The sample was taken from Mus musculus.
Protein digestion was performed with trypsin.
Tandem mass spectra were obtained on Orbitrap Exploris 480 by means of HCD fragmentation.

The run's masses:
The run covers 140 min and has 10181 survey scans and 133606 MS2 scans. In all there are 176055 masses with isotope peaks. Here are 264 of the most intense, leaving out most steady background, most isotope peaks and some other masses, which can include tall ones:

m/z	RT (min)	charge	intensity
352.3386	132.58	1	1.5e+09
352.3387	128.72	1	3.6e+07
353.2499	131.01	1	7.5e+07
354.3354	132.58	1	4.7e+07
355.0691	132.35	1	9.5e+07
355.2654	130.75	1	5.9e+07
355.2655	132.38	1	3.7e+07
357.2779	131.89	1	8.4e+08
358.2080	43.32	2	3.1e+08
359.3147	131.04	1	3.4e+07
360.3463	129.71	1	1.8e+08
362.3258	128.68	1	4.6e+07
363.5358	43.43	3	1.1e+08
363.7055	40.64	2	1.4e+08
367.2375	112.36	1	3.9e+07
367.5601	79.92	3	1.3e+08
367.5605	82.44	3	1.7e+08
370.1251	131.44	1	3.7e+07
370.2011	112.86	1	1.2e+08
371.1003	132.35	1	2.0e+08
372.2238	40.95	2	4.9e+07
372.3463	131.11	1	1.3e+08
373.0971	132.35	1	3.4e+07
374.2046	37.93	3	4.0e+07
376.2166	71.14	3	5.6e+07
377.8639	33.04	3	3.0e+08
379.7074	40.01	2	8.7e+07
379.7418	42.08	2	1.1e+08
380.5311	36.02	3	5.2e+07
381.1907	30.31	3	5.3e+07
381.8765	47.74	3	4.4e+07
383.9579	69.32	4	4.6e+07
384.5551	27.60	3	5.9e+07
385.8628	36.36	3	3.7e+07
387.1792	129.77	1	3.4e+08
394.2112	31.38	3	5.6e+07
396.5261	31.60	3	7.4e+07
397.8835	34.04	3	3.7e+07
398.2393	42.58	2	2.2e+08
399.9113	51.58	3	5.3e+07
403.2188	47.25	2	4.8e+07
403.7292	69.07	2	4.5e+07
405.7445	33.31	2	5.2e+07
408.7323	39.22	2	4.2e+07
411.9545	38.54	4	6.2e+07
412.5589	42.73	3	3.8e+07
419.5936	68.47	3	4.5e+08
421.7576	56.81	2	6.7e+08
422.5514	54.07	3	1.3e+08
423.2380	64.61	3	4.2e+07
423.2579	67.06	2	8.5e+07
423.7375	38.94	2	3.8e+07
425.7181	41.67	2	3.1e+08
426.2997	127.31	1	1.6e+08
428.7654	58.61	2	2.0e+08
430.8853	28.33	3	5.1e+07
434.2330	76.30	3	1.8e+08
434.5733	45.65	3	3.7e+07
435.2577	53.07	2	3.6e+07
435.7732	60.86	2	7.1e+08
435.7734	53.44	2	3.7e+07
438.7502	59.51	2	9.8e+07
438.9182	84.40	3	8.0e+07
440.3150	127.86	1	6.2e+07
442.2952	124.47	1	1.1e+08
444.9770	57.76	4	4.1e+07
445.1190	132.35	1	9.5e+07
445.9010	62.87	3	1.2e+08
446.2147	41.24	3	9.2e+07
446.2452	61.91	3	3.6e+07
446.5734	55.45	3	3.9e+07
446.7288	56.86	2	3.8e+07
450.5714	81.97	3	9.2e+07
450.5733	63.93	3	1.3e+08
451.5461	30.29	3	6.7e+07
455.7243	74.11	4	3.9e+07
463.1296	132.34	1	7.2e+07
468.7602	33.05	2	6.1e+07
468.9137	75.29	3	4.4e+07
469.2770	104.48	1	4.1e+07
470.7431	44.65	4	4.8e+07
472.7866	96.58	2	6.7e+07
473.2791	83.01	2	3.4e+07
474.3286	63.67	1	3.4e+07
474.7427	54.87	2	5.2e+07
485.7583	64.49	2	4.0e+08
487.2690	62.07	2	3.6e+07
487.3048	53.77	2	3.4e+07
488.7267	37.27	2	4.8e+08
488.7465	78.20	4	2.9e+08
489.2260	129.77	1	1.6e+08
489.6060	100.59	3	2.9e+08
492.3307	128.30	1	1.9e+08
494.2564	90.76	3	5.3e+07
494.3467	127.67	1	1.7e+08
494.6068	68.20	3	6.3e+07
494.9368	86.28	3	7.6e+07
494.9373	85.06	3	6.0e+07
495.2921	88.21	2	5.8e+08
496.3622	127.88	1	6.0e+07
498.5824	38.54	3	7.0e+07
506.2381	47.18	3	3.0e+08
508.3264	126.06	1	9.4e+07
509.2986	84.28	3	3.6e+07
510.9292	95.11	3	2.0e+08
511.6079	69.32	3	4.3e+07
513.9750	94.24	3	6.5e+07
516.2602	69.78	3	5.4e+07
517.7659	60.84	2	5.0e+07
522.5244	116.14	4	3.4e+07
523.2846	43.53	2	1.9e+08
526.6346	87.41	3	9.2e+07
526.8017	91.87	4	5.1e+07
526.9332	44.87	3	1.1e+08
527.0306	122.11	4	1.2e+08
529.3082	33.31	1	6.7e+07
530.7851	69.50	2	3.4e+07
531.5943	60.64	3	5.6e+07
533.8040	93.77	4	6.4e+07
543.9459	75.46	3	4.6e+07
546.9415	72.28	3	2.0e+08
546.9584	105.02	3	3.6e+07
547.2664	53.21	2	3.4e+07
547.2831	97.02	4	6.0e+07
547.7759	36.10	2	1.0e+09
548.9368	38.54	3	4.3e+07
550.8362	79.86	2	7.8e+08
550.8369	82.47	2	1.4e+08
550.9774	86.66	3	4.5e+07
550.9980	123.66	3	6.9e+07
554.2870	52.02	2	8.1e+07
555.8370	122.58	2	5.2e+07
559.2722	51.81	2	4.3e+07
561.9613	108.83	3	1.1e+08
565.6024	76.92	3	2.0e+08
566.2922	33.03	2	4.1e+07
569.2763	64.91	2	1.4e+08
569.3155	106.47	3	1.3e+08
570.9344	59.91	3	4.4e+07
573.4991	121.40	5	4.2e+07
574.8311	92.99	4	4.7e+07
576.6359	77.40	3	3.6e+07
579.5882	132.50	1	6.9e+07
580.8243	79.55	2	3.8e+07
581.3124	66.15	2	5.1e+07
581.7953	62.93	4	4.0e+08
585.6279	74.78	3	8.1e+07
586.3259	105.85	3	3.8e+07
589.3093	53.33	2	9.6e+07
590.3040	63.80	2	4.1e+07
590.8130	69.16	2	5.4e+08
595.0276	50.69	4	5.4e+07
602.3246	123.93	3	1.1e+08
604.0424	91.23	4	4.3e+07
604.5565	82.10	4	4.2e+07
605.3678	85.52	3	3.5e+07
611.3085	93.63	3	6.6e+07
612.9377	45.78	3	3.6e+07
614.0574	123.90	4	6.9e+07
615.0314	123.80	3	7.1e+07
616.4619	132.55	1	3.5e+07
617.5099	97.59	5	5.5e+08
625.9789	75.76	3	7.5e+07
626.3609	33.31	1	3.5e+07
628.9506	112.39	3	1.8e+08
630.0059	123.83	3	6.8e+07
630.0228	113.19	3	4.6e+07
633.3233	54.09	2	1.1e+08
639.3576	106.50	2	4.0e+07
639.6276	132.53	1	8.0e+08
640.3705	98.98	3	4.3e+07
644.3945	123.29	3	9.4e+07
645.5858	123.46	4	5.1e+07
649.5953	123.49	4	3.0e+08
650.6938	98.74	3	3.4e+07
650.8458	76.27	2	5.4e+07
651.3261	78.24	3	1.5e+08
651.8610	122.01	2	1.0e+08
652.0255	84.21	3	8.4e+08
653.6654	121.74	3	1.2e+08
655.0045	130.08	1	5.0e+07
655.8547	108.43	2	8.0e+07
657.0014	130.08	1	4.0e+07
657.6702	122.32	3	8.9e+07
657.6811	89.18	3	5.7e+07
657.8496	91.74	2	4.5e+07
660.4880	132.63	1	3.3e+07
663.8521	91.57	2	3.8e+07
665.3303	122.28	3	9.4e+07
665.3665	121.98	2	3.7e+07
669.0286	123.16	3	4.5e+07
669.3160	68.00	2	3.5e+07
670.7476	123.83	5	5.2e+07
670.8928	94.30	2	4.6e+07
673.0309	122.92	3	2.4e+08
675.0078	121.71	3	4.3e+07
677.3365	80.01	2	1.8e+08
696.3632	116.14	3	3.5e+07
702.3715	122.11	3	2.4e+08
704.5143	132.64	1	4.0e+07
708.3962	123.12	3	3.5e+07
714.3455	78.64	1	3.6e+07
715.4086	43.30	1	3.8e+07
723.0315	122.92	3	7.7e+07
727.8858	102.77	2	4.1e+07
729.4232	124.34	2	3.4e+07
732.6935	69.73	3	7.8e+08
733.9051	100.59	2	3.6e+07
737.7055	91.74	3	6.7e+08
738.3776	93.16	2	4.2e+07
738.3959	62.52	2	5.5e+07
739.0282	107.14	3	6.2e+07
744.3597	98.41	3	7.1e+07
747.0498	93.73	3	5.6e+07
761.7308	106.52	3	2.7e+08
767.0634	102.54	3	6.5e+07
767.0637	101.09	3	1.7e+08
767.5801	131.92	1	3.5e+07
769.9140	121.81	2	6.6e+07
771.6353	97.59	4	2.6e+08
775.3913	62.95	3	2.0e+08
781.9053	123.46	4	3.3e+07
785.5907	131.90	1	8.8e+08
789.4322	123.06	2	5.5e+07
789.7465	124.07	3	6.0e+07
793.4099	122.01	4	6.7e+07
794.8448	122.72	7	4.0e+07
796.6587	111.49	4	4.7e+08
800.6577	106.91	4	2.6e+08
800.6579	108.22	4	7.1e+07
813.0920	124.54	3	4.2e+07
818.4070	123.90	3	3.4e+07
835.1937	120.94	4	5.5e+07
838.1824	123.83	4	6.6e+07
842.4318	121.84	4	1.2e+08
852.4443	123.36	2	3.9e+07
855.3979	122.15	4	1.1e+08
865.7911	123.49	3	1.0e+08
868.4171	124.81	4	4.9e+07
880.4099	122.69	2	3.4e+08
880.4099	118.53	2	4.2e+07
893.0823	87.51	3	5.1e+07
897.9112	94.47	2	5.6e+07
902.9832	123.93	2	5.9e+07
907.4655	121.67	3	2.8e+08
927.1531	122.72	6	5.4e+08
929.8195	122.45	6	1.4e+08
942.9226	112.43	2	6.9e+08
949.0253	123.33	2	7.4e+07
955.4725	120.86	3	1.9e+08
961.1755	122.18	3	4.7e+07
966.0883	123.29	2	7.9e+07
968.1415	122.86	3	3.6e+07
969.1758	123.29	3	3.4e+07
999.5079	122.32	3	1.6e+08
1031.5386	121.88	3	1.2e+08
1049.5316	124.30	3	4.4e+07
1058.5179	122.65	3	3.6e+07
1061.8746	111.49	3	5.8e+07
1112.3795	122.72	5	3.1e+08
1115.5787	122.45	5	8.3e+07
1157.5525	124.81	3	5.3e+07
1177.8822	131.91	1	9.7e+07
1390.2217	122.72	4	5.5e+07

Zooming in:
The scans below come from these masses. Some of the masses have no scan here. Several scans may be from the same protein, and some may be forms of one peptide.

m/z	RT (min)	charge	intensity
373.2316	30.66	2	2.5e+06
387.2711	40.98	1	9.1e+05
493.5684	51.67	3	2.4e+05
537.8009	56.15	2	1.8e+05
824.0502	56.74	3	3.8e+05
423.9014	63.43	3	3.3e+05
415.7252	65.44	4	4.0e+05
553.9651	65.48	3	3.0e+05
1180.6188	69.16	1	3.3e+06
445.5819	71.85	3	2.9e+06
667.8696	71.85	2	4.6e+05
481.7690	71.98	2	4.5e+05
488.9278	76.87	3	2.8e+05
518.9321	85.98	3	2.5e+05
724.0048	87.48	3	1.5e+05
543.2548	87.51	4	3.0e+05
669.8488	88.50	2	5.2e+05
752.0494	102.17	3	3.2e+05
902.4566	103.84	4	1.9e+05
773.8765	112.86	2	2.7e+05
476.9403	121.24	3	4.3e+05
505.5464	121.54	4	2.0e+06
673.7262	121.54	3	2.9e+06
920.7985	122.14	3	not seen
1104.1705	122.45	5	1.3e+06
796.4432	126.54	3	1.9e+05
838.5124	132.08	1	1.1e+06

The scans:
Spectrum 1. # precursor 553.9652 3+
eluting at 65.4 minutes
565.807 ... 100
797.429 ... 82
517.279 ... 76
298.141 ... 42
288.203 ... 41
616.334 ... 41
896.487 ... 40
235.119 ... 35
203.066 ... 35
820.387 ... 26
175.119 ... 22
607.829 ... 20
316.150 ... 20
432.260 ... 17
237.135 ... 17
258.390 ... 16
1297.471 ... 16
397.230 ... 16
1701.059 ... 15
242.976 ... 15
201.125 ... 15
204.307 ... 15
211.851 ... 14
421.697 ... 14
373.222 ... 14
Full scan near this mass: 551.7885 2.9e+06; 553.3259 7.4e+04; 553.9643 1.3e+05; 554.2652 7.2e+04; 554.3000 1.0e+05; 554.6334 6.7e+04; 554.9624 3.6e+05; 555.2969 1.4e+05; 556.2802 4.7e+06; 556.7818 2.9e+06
Best match: DSLITPHVSHLSTPR
How sure: 99%
Peak annotations:
175.12 y1+
373.22 y3+
797.43 y7+
896.49 y8+
517.28 y9++
565.81 y10++
616.33 y11++
203.07 b2+
316.15 b3+
298.14 b3-H2O+
201.13 internal-SL
235.12 internal-PH
237.14 internal-HV

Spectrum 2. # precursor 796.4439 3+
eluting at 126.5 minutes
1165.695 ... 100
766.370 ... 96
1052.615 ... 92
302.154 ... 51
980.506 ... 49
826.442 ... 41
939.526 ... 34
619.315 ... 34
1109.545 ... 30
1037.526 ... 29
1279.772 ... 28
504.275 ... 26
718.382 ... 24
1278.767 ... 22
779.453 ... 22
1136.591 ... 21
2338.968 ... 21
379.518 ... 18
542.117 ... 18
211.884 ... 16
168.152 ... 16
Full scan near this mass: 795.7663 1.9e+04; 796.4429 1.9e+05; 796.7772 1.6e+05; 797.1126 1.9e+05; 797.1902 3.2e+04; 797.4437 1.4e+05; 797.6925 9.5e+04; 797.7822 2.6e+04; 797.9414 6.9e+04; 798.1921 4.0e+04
Best match: GLLDGRVDILLIETIFDTANAK
How sure: 90%
Peak annotations:
504.28 y5+
619.32 y6+
766.37 y7+
980.51 y9+
1109.55 y10+
826.44 b8+
939.53 b9+
1052.62 b10+
1165.70 b11+
1278.77 b12+
1279.77 b12+ isotope

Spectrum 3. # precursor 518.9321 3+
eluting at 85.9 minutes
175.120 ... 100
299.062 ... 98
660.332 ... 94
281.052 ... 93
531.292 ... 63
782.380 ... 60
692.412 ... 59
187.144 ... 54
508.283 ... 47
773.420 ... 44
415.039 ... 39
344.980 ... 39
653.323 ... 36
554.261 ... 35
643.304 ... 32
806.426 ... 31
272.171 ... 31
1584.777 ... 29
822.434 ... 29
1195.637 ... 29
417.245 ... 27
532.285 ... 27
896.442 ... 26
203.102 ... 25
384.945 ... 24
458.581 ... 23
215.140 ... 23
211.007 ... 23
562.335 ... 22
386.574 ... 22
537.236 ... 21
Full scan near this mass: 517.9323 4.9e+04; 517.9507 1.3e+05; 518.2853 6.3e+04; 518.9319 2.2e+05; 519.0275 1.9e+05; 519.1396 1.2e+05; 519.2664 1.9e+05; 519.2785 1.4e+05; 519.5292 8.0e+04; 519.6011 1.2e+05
Best match: KFYDVELENLER
How sure: 99%
Peak annotations:
175.12 y1+
417.25 y3+
531.29 y4+
660.33 y5+
773.42 y6+
554.26 b4+
653.32 b5+
782.38 b6+
643.30 y5-NH3+
537.24 b4-NH3+

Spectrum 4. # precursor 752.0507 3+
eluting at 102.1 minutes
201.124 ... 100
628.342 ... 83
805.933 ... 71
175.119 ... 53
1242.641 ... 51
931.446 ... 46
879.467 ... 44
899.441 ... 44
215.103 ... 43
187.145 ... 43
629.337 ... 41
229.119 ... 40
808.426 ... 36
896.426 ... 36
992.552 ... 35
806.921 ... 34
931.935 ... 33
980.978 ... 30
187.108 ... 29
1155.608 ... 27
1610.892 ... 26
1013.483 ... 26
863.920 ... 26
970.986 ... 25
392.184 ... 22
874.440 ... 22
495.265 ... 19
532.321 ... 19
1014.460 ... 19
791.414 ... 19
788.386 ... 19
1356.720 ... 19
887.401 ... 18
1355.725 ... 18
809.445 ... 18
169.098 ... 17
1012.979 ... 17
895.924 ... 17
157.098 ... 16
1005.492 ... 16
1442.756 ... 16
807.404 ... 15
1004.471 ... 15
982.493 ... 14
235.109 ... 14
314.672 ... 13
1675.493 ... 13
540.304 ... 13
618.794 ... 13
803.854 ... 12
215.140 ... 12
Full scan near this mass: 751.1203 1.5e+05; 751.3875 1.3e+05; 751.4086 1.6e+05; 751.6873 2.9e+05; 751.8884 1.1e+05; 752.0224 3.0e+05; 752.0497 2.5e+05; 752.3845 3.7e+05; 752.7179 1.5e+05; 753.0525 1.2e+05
Best match: VDVGGSEPASLSYLAFEGATKR
How sure: 99%
Peak annotations:
175.12 y1+
532.32 y5+
808.43 y7+
879.47 y8+
992.55 y9+
1155.61 y10+
1242.64 y11+
1355.73 y12+
1442.76 y13+
805.93 y15++
970.99 y19++
215.10 b2+
791.41 y7-NH3+
187.11 a2+
1356.72 y12+ isotope

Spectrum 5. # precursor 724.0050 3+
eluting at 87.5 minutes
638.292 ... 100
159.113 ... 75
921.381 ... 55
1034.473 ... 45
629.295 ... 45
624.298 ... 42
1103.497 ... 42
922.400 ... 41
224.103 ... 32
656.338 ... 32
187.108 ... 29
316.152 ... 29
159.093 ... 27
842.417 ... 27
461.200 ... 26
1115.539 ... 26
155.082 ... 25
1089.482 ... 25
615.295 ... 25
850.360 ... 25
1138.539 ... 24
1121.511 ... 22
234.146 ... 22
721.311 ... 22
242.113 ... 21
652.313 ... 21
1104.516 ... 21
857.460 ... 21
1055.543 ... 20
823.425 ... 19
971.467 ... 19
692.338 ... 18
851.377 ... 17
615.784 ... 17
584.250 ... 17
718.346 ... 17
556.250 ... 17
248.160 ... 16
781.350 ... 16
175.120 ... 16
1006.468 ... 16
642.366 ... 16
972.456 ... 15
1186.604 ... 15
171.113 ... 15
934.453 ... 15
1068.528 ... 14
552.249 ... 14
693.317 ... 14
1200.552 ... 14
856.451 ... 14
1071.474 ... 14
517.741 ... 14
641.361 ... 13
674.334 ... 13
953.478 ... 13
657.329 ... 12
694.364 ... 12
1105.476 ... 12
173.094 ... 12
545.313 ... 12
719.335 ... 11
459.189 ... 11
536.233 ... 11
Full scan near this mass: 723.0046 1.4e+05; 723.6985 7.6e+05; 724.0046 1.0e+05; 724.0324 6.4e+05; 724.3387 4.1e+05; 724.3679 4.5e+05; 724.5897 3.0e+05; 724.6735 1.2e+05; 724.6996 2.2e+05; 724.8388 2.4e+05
Best match: DREAALWEMEEHQLQER
How sure: 90%
Peak annotations:
175.12 y1+
545.31 y4+
1068.53 y8+
656.34 b6+
842.42 b7+
971.47 b8+
718.35 precursor-NH3+++
159.09 imm. W

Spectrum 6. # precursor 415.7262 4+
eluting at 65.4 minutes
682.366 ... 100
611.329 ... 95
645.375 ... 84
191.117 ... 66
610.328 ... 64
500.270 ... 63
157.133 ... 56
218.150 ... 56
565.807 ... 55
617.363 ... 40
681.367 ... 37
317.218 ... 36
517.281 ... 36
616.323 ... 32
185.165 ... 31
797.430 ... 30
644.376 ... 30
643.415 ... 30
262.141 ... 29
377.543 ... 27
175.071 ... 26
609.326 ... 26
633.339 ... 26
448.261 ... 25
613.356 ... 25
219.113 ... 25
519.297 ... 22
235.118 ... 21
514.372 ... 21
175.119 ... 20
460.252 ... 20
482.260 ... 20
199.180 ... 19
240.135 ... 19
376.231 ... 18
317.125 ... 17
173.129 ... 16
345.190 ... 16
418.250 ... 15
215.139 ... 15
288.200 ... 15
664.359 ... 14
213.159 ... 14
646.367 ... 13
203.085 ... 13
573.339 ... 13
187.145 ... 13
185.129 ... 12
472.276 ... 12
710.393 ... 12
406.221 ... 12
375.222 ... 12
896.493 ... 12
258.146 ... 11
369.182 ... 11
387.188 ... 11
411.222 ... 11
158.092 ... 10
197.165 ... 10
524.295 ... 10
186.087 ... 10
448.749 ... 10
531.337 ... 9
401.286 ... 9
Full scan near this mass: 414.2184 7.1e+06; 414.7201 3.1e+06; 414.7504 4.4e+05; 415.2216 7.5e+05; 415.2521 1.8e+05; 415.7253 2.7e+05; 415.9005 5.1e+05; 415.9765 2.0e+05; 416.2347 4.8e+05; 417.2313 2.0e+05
Same neutral mass as scan 1, in a different charge state and at about the same time. The peaks in common include scan 1's y1+, y7+, y8+, y9++, y10++ and y11++.
Best match: DSLITPHVSHLSTPR
How sure: 99%
Peak annotations:
175.12 y1+
460.25 y4+
573.34 y5+
710.39 y6+
797.43 y7+
896.49 y8+
448.75 y8++
517.28 y9++
345.19 y9+++
565.81 y10++
377.54 y10+++
616.32 y11++
411.22 y11+++
158.09 y1-NH3+
664.36 y12-NH3++
609.33 b6-H2O+
175.07 a2+
Apparently also in the isolation window: KEELLNAMVAK/3 at m/z 415.90, with y2+ 218.15, b2+ 258.15, y3+ 317.22, b3+ 387.19, y4+ 448.26, b4+ 500.27, y5+ 519.30, b5+ 613.36, y6+ 633.34

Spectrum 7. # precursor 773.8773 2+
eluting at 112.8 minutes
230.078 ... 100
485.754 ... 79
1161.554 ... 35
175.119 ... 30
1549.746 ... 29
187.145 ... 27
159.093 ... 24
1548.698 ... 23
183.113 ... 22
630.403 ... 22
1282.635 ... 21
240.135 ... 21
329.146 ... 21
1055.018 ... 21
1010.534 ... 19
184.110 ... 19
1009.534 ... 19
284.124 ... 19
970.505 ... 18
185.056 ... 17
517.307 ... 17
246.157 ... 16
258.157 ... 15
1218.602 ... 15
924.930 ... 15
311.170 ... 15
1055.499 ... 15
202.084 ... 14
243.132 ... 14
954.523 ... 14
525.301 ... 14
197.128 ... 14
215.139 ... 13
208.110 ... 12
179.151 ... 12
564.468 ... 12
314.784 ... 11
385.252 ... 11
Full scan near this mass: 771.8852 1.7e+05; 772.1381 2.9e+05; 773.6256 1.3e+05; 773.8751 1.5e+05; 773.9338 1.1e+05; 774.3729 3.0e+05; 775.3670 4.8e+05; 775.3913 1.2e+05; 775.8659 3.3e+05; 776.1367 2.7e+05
Best match: DNVARM[Oxidation]PM[Oxidation]TNIPR
How sure: 45%
Peak annotations:
175.12 y1+
385.25 y3+
1218.60 y10+
230.08 b2+
329.15 b3+
202.08 a2+

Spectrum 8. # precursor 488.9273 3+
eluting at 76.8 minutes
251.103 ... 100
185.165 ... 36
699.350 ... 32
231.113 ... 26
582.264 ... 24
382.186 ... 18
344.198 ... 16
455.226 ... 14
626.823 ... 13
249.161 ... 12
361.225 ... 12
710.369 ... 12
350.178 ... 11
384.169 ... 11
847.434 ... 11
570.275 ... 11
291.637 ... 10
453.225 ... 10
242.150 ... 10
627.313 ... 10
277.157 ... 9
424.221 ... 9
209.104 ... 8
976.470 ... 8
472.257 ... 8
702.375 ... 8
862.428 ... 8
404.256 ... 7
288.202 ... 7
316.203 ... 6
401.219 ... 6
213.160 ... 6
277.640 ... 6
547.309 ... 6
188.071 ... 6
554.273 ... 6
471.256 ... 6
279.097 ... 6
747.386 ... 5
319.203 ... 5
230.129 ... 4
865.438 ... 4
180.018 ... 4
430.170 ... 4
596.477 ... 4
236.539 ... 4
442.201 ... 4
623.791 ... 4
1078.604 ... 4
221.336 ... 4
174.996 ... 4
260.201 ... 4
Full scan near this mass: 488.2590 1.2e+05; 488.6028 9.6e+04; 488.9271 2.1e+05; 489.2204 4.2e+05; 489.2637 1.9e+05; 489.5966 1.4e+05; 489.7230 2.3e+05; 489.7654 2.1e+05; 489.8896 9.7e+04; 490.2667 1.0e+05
Best match: LVLYEHYLGTEK
How sure: 99%
Peak annotations:
547.31 y5+
710.37 y6+
847.43 y7+
424.22 y7++
976.47 y8+
570.28 y9++
626.82 y10++
213.16 b2+
209.10 y4-NH3++
185.17 a2+
430.17 internal-YEH

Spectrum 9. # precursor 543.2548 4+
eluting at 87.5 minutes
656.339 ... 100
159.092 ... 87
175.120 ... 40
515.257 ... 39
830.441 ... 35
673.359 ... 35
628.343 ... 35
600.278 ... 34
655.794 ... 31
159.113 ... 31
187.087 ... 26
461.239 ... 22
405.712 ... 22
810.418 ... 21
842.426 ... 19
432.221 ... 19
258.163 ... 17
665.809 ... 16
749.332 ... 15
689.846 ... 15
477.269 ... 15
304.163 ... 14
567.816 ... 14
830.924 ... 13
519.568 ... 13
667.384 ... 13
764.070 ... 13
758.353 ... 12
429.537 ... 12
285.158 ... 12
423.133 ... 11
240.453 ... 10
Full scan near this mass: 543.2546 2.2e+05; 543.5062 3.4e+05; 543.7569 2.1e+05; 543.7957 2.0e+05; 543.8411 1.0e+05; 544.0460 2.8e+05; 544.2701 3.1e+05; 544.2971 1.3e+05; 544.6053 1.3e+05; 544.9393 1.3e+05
The same neutral mass as scan 5, at another charge and at about the same time. Shared peaks include that scan's b6+, b7+ and y1+.
Best match: DREAALWEMEEHQLQER
How sure: 99%
Peak annotations:
175.12 y1+
304.16 y2+
432.22 y3+
673.36 y5+
810.42 y6+
405.71 y6++
600.28 y9++
656.34 b6+
842.43 b7+
749.33 b12++
461.24 y7-H2O++
655.79 y10-H2O++
628.34 a6+
159.09 imm. W

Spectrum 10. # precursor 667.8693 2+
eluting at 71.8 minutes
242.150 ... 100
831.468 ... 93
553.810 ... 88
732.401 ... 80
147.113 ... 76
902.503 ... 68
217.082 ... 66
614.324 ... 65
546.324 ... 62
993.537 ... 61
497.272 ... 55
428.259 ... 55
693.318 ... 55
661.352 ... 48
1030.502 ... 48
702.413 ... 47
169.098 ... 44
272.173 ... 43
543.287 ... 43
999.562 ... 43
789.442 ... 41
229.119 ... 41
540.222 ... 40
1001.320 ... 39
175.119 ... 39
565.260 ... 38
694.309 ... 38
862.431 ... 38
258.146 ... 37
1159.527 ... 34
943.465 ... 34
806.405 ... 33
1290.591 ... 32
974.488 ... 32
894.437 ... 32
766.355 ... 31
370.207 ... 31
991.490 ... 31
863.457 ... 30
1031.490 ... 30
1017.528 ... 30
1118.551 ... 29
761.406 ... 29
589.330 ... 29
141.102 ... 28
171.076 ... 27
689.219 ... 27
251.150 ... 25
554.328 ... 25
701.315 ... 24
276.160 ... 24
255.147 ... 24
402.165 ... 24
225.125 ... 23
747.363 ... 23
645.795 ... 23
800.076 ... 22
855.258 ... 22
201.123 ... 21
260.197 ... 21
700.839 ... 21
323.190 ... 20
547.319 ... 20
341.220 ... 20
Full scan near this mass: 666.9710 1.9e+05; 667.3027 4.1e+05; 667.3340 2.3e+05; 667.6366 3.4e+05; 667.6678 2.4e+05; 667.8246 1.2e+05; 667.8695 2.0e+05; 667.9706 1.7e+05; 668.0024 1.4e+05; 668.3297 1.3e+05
Best match: LDLGFKDGQTIK
How sure: 99%
Peak annotations:
147.11 y1+
260.20 y2+
546.32 y5+
661.35 y6+
789.44 y7+
993.54 y9+
497.27 y9++
553.81 y10++
229.12 b2+
974.49 b9+
201.12 a2+
402.17 internal-DGQT

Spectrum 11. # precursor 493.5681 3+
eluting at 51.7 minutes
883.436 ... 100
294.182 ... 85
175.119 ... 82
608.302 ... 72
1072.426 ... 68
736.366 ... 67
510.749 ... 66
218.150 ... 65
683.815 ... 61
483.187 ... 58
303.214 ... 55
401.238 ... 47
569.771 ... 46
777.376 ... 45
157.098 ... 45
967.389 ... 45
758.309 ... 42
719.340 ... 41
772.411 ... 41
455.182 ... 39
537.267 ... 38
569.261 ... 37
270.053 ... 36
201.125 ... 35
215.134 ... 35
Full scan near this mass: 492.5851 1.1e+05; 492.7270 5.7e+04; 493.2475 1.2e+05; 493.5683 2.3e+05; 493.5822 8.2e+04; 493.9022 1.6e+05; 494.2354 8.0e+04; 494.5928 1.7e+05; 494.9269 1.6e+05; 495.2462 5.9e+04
Best match: LSEEHFQGQEFK
How sure: 99%
Peak annotations:
294.18 y2+
608.30 y5+
736.37 y6+
883.44 y7+
510.75 y8++
201.13 b2+
719.34 y6-NH3+
483.19 internal-SEEH

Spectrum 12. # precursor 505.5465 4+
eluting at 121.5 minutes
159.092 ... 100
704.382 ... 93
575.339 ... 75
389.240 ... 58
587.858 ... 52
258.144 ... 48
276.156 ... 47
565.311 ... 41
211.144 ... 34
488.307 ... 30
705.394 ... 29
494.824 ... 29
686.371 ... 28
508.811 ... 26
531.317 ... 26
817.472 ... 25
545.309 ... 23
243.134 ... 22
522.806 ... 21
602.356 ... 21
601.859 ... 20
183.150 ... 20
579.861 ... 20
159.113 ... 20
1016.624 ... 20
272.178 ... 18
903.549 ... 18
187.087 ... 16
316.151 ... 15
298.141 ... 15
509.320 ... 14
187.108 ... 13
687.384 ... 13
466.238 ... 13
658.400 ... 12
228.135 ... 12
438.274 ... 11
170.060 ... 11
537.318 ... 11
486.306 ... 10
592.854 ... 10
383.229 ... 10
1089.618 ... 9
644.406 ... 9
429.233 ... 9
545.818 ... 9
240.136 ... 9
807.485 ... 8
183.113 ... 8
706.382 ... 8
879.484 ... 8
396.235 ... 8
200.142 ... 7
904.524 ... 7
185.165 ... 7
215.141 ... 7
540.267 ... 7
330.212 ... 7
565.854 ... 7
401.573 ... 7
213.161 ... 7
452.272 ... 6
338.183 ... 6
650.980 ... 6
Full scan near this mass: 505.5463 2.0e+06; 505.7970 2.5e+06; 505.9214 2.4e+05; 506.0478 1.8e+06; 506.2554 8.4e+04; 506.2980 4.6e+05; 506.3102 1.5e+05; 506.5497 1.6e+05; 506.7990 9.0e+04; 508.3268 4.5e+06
Best match: LNTHVKPLIWIESVIEK
How sure: 99%
Peak annotations:
276.16 y2+
389.24 y3+
488.31 y4+
575.34 y5+
704.38 y6+
817.47 y7+
228.14 b2+
466.24 b4+
565.31 b5+
903.55 b8+
452.27 b8++
1016.62 b9+
508.81 b9++
601.86 b10++
401.57 b10+++
658.40 b11++
258.14 y2-H2O+
686.37 y6-H2O+
592.85 b10-H2O++
200.14 a2+
537.32 a5+
159.11 internal-SV-CO
183.15 internal-PL-CO
185.17 internal-VI-CO
187.11 internal-SV
211.14 internal-PL
213.16 internal-VI
215.14 internal-IE-CO
243.13 internal-IE
298.14 internal-ESV-H2O
316.15 internal-ESV
338.18 internal-THV
429.23 internal-IESV
159.09 imm. W
602.36 b10++ isotope

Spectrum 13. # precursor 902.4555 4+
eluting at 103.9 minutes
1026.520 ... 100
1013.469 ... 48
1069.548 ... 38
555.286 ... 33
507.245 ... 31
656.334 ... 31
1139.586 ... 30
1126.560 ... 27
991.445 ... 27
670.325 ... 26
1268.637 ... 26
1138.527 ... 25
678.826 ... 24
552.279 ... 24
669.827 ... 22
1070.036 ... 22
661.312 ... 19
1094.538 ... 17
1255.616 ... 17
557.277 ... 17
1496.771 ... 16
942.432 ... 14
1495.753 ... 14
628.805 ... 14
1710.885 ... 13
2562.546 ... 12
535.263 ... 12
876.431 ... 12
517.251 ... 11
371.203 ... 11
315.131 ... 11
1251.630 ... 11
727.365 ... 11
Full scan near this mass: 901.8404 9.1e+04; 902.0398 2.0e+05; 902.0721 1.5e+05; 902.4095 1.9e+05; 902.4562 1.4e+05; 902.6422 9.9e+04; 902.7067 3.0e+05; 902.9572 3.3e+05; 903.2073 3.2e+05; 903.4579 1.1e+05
Best match: ANQSRPNSSALETLGGEALTNGGLELPSSVTPSHSK
How sure: 90%
Peak annotations:
371.20 y3+
555.29 y5+
656.33 y6+
1026.52 y10+
1139.59 y11+
1268.64 y12+
1495.75 y15+
1710.89 y17+
1069.55 y22++
557.28 b5+
942.43 b9+
1013.47 b10+
507.25 b10++
1126.56 b11+
1255.62 b12+
678.83 b13++
1251.63 y12-NH3+
669.83 b13-H2O++
670.33 b13-NH3++
315.13 internal-GGEA

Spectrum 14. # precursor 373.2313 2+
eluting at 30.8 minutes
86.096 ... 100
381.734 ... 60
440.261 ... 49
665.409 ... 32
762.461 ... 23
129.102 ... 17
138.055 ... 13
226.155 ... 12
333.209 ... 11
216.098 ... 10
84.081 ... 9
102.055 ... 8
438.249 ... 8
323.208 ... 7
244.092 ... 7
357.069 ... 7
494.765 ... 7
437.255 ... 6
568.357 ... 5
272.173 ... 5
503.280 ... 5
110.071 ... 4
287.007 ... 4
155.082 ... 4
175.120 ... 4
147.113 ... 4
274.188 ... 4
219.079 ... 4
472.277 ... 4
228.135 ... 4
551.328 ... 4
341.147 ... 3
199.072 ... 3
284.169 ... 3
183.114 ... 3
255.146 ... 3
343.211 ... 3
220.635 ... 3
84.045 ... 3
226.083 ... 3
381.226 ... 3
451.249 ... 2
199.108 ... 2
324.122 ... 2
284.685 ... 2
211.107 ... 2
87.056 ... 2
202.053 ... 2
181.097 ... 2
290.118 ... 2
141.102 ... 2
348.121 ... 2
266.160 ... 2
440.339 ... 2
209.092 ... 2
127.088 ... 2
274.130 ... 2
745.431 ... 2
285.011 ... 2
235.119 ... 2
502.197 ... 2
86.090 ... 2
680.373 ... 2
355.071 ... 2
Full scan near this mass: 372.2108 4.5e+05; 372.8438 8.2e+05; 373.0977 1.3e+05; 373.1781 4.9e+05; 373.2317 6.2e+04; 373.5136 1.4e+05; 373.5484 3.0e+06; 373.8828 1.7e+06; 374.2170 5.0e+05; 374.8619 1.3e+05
Best match: no reliable match
Seems to contain ions of: AM[Oxidation]AM[Oxidation]ELGPHK/3 at m/z 372.84, with y1+ 147.11, b2+ 219.08, y2+ 284.17, b3+ 290.12, y3+ 381.23, y4+ 438.25, y5+ 551.33, y6+ 680.37

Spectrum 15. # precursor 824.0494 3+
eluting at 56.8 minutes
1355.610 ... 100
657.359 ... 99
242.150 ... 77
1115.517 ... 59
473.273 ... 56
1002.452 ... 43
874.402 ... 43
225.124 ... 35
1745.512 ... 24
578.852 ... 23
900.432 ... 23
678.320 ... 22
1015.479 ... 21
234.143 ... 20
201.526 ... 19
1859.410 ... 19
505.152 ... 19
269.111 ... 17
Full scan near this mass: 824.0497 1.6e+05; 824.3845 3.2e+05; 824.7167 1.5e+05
Best match: IQMDEEKQIPDQDENPSPAASK
How sure: 90%
Peak annotations:
234.14 y2+
473.27 y5+
657.36 y7+
900.43 y9+
1015.48 y10+
1355.61 y13+
678.32 y13++
242.15 b2+
874.40 b7+
1002.45 b8+
225.12 b2-NH3+

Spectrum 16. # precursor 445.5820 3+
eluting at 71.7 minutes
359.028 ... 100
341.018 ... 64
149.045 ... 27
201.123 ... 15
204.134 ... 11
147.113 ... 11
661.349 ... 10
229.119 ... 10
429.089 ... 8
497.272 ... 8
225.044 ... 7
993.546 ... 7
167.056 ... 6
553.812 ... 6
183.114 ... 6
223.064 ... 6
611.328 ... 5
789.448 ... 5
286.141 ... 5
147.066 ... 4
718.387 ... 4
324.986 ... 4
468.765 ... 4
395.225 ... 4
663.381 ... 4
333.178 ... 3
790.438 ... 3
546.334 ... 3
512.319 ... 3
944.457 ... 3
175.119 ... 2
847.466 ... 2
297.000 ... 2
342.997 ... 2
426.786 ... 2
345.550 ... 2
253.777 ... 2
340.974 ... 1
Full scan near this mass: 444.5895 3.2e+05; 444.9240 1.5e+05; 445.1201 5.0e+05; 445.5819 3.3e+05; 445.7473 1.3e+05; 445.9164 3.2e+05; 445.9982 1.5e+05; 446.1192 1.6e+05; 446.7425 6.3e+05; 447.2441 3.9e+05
The same neutral mass as scan 10, in a different charge state and at about the same time. Recurring here: scan 10's b2+, y1+, y5+, y6+, y7+, y9+, y9++ and y10++.
Best match: LDLGFKDGQTIK
How sure: 99%
Peak annotations:
147.11 y1+
546.33 y5+
661.35 y6+
789.45 y7+
395.23 y7++
468.77 y8++
993.55 y9+
497.27 y9++
553.81 y10++
611.33 y11++
229.12 b2+
201.12 a2+
286.14 internal-DLG

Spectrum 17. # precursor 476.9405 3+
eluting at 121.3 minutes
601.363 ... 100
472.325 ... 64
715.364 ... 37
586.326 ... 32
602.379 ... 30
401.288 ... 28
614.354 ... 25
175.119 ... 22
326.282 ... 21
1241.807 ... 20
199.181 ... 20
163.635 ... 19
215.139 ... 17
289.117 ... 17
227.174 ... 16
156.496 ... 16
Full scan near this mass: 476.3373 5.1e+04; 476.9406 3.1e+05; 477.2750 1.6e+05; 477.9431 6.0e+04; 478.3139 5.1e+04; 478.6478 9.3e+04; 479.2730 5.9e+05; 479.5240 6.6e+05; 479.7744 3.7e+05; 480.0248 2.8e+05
Best match: KTLQDEIEAILR
How sure: 99%
Peak annotations:
175.12 y1+
401.29 y3+
472.33 y4+
601.36 y5+
586.33 b5+
715.36 b6+
199.18 internal-IL-CO
215.14 internal-TL
227.17 internal-IL

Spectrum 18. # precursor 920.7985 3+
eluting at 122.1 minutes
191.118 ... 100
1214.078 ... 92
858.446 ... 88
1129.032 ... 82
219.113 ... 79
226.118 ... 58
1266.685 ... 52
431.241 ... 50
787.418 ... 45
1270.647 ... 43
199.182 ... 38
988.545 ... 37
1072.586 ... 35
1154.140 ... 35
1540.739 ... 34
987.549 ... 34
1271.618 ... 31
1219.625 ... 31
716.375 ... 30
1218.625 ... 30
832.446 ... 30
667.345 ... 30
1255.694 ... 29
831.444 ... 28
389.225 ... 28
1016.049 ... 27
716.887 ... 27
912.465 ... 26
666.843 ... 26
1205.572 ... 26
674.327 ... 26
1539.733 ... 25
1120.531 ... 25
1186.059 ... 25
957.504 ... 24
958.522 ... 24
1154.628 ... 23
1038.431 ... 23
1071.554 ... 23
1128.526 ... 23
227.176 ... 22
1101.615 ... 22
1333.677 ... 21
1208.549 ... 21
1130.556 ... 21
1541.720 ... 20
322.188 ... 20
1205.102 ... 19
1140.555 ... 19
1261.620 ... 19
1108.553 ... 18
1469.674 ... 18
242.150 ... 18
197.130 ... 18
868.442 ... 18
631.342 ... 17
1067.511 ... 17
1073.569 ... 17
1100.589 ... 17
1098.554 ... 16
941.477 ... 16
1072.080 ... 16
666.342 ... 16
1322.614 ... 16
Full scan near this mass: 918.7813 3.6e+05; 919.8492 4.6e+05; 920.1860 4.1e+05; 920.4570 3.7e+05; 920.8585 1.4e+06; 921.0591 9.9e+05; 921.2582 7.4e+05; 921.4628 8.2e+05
Best match: AFIGLGFGDRGDAFDFNVALQDHFK isolated at M+3
How sure: 85%
Peak annotations:
431.24 y3+
674.33 y5+
787.42 y6+
858.45 y7+
957.50 y8+
1071.55 y9+
1218.63 y10+
1333.68 y11+
1128.53 y20++
219.11 b2+
389.23 b4+
1539.73 b15+
1261.62 y23-NH3++
1073.57 b11-H2O+
191.12 a2+
1129.03 y20++ isotope
1219.63 y10+ isotope
1540.74 b15+ isotope

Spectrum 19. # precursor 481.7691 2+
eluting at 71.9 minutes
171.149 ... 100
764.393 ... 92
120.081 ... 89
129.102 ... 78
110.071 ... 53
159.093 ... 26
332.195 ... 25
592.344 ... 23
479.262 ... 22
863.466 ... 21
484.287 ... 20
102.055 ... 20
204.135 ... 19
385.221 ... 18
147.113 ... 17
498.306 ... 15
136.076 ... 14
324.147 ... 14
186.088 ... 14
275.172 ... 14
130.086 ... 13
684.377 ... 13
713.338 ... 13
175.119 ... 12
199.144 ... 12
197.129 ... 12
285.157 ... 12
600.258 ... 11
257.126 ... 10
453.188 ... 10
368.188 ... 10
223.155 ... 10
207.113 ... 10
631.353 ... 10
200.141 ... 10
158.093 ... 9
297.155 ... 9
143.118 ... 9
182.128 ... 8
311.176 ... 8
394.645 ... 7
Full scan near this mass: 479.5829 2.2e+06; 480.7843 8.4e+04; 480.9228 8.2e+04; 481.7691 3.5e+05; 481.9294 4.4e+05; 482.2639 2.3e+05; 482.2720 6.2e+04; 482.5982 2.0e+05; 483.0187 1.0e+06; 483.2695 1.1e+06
Best match: VVGDLFGAGK
How sure: 99%
Peak annotations:
147.11 y1+
204.14 y2+
275.17 y3+
332.20 y4+
479.26 y5+
592.34 y6+
764.39 y8+
863.47 y9+
199.14 b2+
631.35 b6+
129.10 y1-H2O+
130.09 y1-NH3+
171.15 a2+
186.09 internal-GAG
120.08 imm. F

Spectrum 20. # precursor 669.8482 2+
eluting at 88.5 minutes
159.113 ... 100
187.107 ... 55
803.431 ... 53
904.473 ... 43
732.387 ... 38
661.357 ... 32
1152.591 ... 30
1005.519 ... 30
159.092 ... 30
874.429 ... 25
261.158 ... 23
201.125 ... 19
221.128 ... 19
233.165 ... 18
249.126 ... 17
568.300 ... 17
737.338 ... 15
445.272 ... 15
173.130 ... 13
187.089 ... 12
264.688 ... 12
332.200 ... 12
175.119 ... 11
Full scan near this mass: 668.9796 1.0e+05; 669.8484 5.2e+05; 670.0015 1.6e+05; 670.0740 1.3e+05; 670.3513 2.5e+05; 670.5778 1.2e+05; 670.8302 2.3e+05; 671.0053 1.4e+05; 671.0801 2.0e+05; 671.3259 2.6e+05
Best match: SVFTTAASELANK
How sure: 99%
Peak annotations:
261.16 y2+
445.27 y4+
661.36 y6+
732.39 y7+
803.43 y8+
904.47 y9+
1005.52 y10+
1152.59 y11+
187.11 b2+
159.11 a2+
221.13 internal-FT-CO
249.13 internal-FT

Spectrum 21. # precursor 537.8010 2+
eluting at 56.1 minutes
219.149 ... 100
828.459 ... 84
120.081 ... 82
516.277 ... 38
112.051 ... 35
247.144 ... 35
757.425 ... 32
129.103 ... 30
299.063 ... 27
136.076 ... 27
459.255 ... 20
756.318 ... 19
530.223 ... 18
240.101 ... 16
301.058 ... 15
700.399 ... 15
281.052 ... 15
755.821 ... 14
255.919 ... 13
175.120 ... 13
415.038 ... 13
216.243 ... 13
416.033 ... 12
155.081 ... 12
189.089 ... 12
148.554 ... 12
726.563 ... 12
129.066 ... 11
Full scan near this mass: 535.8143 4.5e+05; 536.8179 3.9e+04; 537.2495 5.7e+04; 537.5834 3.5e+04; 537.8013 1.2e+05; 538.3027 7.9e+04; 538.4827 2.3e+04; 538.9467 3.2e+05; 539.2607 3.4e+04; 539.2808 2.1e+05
Best match: FVAGALGPTNK
How sure: 99%
Peak annotations:
459.26 y4+
516.28 y5+
700.40 y7+
757.43 y8+
828.46 y9+
247.14 b2+
129.10 y1-H2O+
219.15 a2+
129.07 internal-AG
155.08 internal-GP
120.08 imm. F

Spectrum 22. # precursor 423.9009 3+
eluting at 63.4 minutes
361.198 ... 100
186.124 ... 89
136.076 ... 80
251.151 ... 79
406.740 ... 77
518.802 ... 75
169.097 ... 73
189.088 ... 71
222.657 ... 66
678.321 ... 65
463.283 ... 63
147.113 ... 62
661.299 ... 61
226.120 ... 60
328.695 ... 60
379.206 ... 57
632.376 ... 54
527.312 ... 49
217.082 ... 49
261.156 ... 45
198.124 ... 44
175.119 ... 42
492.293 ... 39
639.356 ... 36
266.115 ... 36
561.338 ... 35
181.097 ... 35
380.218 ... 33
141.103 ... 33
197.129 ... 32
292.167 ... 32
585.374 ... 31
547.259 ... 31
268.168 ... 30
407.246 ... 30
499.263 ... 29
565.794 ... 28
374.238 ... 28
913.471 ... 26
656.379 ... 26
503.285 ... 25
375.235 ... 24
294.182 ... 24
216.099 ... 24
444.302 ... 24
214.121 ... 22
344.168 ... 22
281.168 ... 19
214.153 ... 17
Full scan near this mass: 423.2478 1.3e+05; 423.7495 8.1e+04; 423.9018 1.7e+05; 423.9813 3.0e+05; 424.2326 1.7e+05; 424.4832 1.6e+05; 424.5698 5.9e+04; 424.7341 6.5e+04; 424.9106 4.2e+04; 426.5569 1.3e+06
Best match: SEQLGVPDLRR
How sure: 99%
Peak annotations:
175.12 y1+
444.30 y3+
222.66 y3++
656.38 y5+
328.70 y5++
406.74 y7++
463.28 y8++
527.31 y9++
217.08 b2+
639.36 y5-NH3+
518.80 y9-NH3++
189.09 a2+

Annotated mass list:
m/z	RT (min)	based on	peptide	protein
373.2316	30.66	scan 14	not assigned	-
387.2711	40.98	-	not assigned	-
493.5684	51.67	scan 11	LSEEHFQGQEFK	Mtr
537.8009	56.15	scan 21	FVAGALGPTNK	Mtr
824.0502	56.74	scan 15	IQMDEEKQIPDQDENPSPAASK	Stk10
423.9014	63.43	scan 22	SEQLGVPDLRR	Mtr
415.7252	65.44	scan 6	DSLITPHVSHLSTPR	Ranbp2
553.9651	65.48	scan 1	DSLITPHVSHLSTPR	Ranbp2
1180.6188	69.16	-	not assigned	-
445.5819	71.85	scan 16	LDLGFKDGQTIK	Necap2
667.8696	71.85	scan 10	LDLGFKDGQTIK	Necap2
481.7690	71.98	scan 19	VVGDLFGAGK	Mtr
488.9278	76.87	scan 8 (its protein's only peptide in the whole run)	LVLYEHYLGTEK	Cd86 (rests on one peptide)
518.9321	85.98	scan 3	KFYDVELENLER	Stk10
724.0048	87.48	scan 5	DREAALWEMEEHQLQER	Stk10
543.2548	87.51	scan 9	DREAALWEMEEHQLQER	Stk10
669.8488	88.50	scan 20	SVFTTAASELANK	Ranbp2
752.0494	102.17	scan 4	VDVGGSEPASLSYLAFEGATKR	Exosc3
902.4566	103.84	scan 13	ANQSRPNSSALETLGGEALTNGGLELPSSVTPSHSK	Stk10
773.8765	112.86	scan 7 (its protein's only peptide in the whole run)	DNVARM[Oxidation]PM[Oxidation]TNIPR (only a guess)	Plppr5, if the peptide is right (rests on one peptide)
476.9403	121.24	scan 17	KTLQDEIEAILR	Mtr
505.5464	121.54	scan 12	LNTHVKPLIWIESVIEK	Ap1m1
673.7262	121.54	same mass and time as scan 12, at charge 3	LNTHVKPLIWIESVIEK	Ap1m1
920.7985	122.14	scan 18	AFIGLGFGDRGDAFDFNVALQDHFK isolated at M+3	Necap2
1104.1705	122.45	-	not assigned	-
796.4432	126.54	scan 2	GLLDGRVDILLIETIFDTANAK	Mtr
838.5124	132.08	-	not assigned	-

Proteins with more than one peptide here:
- Scans 1, 6 and 20: 2 peptides of E3 SUMO-protein ligase RanBP2 (Ranbp2, Q9ERU9). These scans cover residues 1134-1146 and 2283-2297 of its 3053 residues.
- Scans 2, 11, 17, 19, 21 and 22: 6 peptides of Methionine synthase (Mtr, A6H5Y3). These scans cover residues 3-14, 33-44, 128-138, 169-190, 706-715 and 1143-1153 of its 1253 residues.
- Scans 3, 5, 9, 13 and 15: 4 peptides of Serine/threonine-protein kinase 10 (Stk10, O55098). These scans cover residues 421-442, 446-481, 606-617 and 737-753 of its 966 residues.
- Scans 10, 16 and 18: 2 peptides of Adaptin ear-binding coat-associated protein 2 (Necap2, Q9D1J1). These scans cover residues 103-127 and 148-159 of its 266 residues.